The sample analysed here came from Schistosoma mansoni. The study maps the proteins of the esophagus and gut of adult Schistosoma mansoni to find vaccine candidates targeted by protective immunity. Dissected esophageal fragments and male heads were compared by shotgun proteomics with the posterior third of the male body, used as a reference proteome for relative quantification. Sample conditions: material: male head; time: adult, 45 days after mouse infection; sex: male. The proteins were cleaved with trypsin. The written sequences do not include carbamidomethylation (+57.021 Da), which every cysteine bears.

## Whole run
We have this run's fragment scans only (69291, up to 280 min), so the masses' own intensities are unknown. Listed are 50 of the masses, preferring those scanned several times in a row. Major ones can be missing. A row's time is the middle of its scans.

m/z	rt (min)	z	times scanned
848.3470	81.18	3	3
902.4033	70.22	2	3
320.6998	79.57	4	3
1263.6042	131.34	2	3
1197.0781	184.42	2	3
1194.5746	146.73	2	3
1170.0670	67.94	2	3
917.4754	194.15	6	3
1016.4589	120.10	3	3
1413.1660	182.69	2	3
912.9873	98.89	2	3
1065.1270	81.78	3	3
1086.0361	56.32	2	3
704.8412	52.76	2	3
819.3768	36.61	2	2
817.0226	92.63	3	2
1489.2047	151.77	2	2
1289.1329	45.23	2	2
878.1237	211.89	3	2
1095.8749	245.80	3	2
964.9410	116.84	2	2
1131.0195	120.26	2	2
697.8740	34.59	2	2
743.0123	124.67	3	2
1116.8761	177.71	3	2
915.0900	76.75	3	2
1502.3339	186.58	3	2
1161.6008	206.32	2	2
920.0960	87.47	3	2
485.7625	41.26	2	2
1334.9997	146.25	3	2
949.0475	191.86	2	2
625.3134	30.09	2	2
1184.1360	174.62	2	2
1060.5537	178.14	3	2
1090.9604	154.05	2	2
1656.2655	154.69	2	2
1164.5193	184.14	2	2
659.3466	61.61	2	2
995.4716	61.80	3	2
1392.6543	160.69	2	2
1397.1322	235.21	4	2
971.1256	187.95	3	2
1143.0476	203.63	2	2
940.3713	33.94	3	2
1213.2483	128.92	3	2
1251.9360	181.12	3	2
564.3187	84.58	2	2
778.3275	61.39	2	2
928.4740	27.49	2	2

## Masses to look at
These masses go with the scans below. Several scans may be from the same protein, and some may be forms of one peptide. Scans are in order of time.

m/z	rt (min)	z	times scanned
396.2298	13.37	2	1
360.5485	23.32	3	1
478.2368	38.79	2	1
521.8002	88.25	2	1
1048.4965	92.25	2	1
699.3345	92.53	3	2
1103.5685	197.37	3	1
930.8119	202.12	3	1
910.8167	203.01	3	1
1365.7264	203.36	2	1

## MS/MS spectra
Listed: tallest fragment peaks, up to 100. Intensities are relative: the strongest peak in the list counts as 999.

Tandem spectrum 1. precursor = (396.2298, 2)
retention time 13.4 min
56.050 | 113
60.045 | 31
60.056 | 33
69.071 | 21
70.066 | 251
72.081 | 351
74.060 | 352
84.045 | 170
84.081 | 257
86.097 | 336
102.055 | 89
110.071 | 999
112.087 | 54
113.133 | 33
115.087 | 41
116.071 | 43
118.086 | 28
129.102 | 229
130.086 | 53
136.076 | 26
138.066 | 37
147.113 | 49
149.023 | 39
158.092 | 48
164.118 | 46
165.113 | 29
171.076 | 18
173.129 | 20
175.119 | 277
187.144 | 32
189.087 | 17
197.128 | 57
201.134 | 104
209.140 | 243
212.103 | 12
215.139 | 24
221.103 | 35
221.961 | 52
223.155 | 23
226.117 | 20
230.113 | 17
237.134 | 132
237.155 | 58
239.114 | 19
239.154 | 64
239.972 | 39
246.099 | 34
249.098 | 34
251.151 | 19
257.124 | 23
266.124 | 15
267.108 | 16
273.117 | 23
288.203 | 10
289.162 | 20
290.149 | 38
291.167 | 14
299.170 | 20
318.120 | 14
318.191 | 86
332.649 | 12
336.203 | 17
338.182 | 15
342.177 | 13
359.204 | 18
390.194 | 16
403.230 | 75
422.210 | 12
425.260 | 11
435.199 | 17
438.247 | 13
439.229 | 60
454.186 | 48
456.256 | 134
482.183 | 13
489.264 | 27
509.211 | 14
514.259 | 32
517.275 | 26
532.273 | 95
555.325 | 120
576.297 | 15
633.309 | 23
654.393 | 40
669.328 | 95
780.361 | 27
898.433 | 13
Possible sequences:
* HVVPPSR (99%)
From: Tetraspanin (A0A5K4F310)
Peak assignments: 60.045 immonium S, 70.066 immonium P, 72.081 immonium V, 110.071 immonium H, 112.087 immonium R-NH3, 158.092 y1-NH3+, 175.119 y1+, 197.128 internal VP, 209.140 a2+, 237.134 b2+, 318.191 b3-H2O+, 336.203 b3+, 342.177 y3-NH3+, 359.204 y3+, 438.247 y4-H2O+, 439.229 y4-NH3+, 456.256 y4+, 555.325 y5+, 654.393 y6+

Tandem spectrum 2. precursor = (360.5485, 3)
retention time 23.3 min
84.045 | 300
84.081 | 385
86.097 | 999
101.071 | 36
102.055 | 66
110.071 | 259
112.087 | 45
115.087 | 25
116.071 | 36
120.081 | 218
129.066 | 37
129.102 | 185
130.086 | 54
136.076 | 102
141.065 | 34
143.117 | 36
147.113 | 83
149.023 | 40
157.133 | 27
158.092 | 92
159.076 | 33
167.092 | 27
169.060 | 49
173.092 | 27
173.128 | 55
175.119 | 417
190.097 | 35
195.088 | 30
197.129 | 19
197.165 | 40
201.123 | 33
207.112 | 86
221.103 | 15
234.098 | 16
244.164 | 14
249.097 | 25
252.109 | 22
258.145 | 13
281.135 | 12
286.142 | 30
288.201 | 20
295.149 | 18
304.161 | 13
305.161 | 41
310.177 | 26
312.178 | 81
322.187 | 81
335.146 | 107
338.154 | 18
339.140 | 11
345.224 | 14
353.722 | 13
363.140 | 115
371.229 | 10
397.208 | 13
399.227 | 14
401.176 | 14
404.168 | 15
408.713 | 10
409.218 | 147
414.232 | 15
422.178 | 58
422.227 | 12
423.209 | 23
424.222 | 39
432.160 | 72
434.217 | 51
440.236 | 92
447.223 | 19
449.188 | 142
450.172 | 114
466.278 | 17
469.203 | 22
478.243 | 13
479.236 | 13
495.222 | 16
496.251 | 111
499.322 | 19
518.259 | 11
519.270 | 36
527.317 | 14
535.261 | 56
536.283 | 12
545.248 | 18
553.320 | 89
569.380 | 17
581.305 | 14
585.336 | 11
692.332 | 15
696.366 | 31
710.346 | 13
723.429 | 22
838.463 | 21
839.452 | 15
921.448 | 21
Possible sequences:
* KIN(+0.98)GILQHR (98%)
From: Calponin-homology (CH) domain-containing protein (A0A5K4F327)
Peak assignments: 84.045 immonium Q-NH3, 84.081 immonium K-NH3, 86.097 immonium L/I, 101.071 immonium Q, 110.071 immonium H, 112.087 immonium R-NH3, 158.092 y1-NH3+, 175.119 y1+, 286.142 internal IN(+0.98)G, 295.149 y2-NH3+, 312.178 y2+, 397.208 b4-NH3+, 414.232 b4+, 422.227 y3-H2O+, 423.209 y3-NH3+, 440.236 y3+, 499.322 a5+, 527.317 b5+, 553.320 y4+, 723.429 y6+

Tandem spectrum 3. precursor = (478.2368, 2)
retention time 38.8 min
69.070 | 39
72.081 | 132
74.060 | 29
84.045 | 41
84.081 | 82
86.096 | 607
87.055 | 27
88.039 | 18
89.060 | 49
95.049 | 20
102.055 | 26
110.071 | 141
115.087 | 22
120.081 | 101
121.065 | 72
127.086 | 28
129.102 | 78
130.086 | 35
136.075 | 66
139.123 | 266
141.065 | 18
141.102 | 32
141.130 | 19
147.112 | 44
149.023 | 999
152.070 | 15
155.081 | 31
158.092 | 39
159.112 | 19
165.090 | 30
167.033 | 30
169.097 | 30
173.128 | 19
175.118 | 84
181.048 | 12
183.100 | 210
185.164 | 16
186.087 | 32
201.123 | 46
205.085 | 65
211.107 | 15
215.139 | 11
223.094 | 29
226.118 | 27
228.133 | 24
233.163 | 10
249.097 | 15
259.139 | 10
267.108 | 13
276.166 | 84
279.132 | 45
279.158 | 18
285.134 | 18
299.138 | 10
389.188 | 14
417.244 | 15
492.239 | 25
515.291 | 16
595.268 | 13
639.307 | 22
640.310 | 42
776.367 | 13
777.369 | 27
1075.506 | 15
Possible sequences: no peptide assigned

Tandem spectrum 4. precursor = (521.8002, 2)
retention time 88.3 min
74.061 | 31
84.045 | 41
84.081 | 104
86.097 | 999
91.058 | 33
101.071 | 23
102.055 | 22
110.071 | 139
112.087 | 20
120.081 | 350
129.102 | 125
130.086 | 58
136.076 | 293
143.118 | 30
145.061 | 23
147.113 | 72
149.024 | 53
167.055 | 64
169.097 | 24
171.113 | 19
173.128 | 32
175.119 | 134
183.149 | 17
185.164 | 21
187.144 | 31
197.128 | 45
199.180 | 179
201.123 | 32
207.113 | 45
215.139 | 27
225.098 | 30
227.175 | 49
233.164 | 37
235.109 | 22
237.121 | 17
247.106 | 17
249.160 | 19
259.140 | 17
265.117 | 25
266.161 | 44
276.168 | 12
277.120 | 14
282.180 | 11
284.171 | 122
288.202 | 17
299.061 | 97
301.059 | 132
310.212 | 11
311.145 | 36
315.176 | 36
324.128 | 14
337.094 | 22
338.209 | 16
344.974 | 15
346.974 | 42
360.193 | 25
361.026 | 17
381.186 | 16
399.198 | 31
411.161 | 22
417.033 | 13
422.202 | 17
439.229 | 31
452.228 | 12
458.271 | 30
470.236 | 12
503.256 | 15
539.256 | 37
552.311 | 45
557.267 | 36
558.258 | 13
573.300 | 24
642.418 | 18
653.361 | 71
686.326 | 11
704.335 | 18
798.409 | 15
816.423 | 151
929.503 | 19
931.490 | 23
Possible sequences:
* LLYTLYTR (99%)
From: Calponin-homology (CH) domain-containing protein (A0A5K4F327)
Peak assignments: 74.061 immonium T, 86.097 immonium L/I, 112.087 immonium R-NH3, 136.076 immonium Y, 175.119 y1+, 187.144 internal TL-CO, 197.128 internal TL-H2O, 199.180 a2+, 215.139 internal TL, 227.175 b2+, 237.121 internal YT-CO, 247.106 internal YT-H2O, 259.140 y2-NH3+, 265.117 internal YT, 276.168 y2+, 422.202 y3-NH3+, 439.229 y3+, 552.311 y4+, 653.361 y5+, 798.409 y6-H2O+, 816.423 y6+, 929.503 y7+

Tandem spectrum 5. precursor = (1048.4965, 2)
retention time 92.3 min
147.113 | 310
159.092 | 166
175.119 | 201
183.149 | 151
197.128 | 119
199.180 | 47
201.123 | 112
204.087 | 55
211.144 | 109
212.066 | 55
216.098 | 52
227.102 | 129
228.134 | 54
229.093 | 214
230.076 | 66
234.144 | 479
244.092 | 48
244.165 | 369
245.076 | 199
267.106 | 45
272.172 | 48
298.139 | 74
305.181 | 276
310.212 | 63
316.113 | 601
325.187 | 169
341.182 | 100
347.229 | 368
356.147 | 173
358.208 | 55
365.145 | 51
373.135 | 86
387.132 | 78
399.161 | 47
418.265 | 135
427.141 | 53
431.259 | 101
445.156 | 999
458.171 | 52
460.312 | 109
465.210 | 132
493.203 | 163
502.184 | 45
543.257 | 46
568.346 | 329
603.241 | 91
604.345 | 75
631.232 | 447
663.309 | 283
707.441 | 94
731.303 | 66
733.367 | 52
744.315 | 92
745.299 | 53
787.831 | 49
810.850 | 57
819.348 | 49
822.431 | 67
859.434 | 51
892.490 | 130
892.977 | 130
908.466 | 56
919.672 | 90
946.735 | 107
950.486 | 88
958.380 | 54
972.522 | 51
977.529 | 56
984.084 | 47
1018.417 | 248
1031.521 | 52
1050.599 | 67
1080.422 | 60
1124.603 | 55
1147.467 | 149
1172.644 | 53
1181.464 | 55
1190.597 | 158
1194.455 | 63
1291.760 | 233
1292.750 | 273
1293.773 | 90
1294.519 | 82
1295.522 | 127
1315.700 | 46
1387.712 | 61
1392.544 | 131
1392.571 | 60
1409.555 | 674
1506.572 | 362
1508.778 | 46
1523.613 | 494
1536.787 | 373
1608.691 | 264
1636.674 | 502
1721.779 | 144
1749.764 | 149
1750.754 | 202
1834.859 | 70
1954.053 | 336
Possible sequences:
* NNTSSQRDDEFDNLILSK (99%)
From: Dihydrolipoamide acetyltransferase component of pyruvate dehydrogenase complex (A0A3Q0KH03)
Peak assignments: 147.113 y1+, 212.066 b2-NH3+, 229.093 b2+, 234.144 y2+, 347.229 y3+, 399.161 b4-H2O+, 460.312 y4+, 1018.417 b9+, 1147.467 b10+, 1294.519 b11+, 1295.522 b11+ isotope, 1409.555 b12+, 1506.572 b13-NH3+, 1608.691 a14+, 1636.674 b14+, 1721.779 a15+, 1749.764 b15+, 1750.754 b15+ isotope

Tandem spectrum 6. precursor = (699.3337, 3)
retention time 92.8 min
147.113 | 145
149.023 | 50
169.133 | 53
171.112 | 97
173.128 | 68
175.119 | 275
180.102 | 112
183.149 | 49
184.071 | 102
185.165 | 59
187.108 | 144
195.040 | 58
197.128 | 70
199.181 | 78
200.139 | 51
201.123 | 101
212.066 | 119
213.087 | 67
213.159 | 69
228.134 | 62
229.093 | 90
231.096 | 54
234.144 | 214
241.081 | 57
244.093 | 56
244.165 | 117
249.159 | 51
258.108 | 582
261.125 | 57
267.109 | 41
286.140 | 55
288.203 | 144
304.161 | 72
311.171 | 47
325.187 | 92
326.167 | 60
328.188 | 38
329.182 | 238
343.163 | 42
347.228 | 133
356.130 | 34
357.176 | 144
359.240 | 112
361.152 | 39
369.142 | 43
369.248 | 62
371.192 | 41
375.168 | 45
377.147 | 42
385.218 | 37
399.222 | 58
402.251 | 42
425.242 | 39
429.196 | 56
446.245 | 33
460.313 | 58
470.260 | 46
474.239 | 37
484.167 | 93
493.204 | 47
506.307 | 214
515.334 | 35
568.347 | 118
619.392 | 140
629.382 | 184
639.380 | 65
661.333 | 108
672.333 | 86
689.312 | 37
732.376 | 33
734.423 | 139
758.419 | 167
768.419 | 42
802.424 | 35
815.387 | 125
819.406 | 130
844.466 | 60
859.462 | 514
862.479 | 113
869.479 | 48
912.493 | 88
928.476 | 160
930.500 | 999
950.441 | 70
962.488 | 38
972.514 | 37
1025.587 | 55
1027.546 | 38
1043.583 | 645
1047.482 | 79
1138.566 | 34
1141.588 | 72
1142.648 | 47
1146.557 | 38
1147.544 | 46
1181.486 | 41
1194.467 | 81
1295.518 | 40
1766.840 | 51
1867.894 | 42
The same neutral mass as scan 5, in a different charge state. Shared peaks include scan 5's b2+, y1+, y2+, y3+ and y4+.
Possible sequences:
* NNTSSQRDDEFDNLILSK (90%)
From: Dihydrolipoamide acetyltransferase component of pyruvate dehydrogenase complex (A0A3Q0KH03)
Peak assignments: 147.113 y1+, 212.066 b2-NH3+, 229.093 b2+, 234.144 y2+, 347.228 y3+, 460.313 y4+, 1766.840 y15+, 1867.894 y16+

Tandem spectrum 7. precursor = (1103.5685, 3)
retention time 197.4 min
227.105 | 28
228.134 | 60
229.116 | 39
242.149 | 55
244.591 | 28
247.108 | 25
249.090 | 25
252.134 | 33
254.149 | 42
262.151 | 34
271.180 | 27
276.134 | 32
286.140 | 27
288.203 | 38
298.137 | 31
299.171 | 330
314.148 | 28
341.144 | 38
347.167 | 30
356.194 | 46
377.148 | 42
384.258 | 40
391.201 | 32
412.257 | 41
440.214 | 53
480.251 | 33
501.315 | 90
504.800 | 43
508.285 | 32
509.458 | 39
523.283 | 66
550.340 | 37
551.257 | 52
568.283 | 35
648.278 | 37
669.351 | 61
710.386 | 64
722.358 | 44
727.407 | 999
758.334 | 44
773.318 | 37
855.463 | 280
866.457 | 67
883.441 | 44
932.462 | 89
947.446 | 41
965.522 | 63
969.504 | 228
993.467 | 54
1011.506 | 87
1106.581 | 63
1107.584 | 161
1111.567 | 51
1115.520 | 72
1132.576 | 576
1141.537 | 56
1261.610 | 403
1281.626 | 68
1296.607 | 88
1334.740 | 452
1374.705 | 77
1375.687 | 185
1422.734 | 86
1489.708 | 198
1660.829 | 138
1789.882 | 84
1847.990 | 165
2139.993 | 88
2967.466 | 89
Possible sequences:
* LANLQVAFQLAHDVEGIDLEYNQPENVLR (90%)
From: Calponin-homology (CH) domain-containing protein (A0A5K4F327)
Peak assignments: 228.134 internal NL, 229.116 internal VE, 242.149 internal LQ, 271.180 a3+, 276.134 internal FQ, 286.140 internal VEG, 288.203 y2+, 299.171 b3+, 341.144 internal PEN, 356.194 internal NLQ, 384.258 a4+, 412.257 b4+, 440.214 internal PENV, 501.315 y4+, 523.283 b5-NH3+, 710.386 y6-NH3+, 727.407 y6+, 855.463 y7+, 969.504 y8+, 993.467 y17-NH3++, 1132.576 y9+, 1261.610 y10+, 1374.705 y11+, 1489.708 y12+, 2139.993 y18+

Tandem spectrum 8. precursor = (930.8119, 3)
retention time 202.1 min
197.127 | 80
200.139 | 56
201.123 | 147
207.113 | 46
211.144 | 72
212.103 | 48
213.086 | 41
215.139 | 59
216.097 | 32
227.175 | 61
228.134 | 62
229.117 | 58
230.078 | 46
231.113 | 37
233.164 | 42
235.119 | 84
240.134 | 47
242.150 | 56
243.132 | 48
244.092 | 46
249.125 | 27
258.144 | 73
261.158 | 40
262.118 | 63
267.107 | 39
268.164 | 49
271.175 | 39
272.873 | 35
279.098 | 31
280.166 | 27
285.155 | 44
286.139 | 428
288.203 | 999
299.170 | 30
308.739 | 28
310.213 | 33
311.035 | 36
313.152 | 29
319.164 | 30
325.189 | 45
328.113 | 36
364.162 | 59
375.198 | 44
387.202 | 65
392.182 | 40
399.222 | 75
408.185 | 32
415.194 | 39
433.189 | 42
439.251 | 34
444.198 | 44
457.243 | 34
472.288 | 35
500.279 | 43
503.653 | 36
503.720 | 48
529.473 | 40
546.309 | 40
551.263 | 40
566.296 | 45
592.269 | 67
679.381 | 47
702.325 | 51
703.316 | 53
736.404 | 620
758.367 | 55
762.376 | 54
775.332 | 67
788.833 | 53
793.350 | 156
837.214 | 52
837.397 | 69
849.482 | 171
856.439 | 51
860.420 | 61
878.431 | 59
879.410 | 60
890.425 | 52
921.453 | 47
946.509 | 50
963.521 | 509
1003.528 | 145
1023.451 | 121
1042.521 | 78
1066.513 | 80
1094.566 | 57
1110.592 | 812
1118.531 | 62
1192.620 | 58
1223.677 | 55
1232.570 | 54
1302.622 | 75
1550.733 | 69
Possible sequences:
* DGLLQPHELDGGSFTIFNLGIYDIR (99%)
From: Dihydrolipoamide acetyltransferase component of pyruvate dehydrogenase complex (A0A3Q0KH03)
Peak assignments: 197.127 internal TI-H2O, 200.139 internal NL-CO, 201.123 internal LD-CO, 215.139 internal TI, 227.175 internal LL, 228.134 internal NL, 229.117 internal LD, 230.078 internal DGG, 231.113 internal FT-H2O, 233.164 internal IF-CO, 235.119 internal PH, 242.150 internal LQ, 243.132 internal EL, 249.125 internal FT, 258.144 a3+, 261.158 internal IF, 262.118 internal FN, 267.107 internal HE, 271.175 y2-NH3+, 279.098 internal YD, 285.155 internal NLG, 286.139 b3+, 288.203 y2+, 364.162 internal PHE, 392.182 internal IYD, 399.222 b4+, 551.263 b10-NH3++, 566.296 y4+, 592.269 internal PHELD, 679.381 y5+, 736.404 y6+, 849.482 y7+, 890.425 b8+, 946.509 y8-NH3+, 963.521 y8+, 1003.528 b9+, 1110.592 y9+, 1118.531 b10+, 1223.677 y10+, 1232.570 b12+, 1302.622 b13-NH3+, 1550.733 b15-NH3+

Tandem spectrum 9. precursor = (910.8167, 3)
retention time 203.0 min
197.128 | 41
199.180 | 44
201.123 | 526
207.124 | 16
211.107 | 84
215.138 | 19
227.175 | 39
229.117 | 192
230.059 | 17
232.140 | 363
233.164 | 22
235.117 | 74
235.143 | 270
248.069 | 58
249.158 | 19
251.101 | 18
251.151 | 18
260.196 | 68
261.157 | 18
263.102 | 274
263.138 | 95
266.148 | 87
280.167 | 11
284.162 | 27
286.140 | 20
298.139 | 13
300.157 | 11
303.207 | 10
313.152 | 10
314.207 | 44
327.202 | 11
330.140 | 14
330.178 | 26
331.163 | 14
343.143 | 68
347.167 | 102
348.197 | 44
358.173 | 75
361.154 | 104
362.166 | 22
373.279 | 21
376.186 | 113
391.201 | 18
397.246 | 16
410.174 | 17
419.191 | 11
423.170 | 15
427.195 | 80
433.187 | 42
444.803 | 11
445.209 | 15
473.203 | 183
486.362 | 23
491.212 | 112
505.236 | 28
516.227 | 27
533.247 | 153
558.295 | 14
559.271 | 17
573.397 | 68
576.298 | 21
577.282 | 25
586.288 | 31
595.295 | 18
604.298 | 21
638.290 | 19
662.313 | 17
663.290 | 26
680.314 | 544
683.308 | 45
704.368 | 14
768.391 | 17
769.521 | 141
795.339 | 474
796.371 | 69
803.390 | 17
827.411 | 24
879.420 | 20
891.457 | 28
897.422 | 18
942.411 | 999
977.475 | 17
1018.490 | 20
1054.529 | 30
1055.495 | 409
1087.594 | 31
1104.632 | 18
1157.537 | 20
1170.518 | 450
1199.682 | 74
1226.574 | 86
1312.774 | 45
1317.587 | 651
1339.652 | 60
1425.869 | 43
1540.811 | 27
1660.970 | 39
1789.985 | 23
Possible sequences:
* YVCSLLGDYPHLLLDSDPVSLLLK (90%)
From: Dihydrolipoamide acetyltransferase component of pyruvate dehydrogenase complex (A0A3Q0KH03)
Peak assignments: 235.143 a2+, 260.196 y2+, 263.138 b2+, 373.279 y3+, 423.170 b3+, 486.362 y4+, 573.397 y5+, 769.521 y7+, 1199.682 y11+, 1312.774 y12+, 1425.869 y13+

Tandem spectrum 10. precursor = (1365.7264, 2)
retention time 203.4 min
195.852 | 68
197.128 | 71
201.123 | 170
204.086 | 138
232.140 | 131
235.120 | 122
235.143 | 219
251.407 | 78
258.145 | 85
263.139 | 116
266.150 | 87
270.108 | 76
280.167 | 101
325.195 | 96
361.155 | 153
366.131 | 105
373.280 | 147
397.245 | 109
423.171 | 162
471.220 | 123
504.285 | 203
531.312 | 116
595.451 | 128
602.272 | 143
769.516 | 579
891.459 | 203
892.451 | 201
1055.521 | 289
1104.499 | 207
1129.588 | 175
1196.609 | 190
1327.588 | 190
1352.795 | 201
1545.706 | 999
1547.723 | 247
Same neutral mass as scan 9, in a different charge state and at about the same time. Recurring here: that scan's b2+, b3+, y3+ and y7+.
Possible sequences:
* YVCSLLGDYPHLLLDSDPVSLLLK (60%)
From: Dihydrolipoamide acetyltransferase component of pyruvate dehydrogenase complex (A0A3Q0KH03), if the peptide is right
Peak assignments: 235.143 a2+, 263.139 b2+, 373.280 y3+, 423.171 b3+, 769.516 y7+

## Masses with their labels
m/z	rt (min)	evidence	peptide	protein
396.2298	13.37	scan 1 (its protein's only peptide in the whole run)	HVVPPSR	Tetraspanin (A0A5K4F310) (rests on one peptide)
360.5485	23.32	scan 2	KIN(+0.98)GILQHR	Calponin-homology (CH) domain-containing protein (A0A5K4F327)
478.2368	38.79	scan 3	unlabelled	-
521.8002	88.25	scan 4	LLYTLYTR	Calponin-homology (CH) domain-containing protein (A0A5K4F327)
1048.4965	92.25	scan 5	NNTSSQRDDEFDNLILSK	Dihydrolipoamide acetyltransferase component of pyruvate dehydrogenase complex (A0A3Q0KH03)
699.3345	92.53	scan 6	NNTSSQRDDEFDNLILSK	Dihydrolipoamide acetyltransferase component of pyruvate dehydrogenase complex (A0A3Q0KH03)
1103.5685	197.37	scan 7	LANLQVAFQLAHDVEGIDLEYNQPENVLR	Calponin-homology (CH) domain-containing protein (A0A5K4F327)
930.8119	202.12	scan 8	DGLLQPHELDGGSFTIFNLGIYDIR	Dihydrolipoamide acetyltransferase component of pyruvate dehydrogenase complex (A0A3Q0KH03)
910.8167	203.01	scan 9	YVCSLLGDYPHLLLDSDPVSLLLK	Dihydrolipoamide acetyltransferase component of pyruvate dehydrogenase complex (A0A3Q0KH03)
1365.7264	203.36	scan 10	YVCSLLGDYPHLLLDSDPVSLLLK (uncertain)	Dihydrolipoamide acetyltransferase component of pyruvate dehydrogenase complex (A0A3Q0KH03), if the peptide is right

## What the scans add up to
- Scans 2, 4 and 7: 3 peptides of Calponin-homology (CH) domain-containing protein (A0A5K4F327). These scans cover residues 166-174, 272-300 and 309-316 of its 320 residues.
- Scans 5, 6, 8 and 9: 3 peptides of Dihydrolipoamide acetyltransferase component of pyruvate dehydrogenase complex (A0A3Q0KH03). These scans cover residues 345-369, 431-454 and 456-473 of its 483 residues. Scan 10 may belong here too.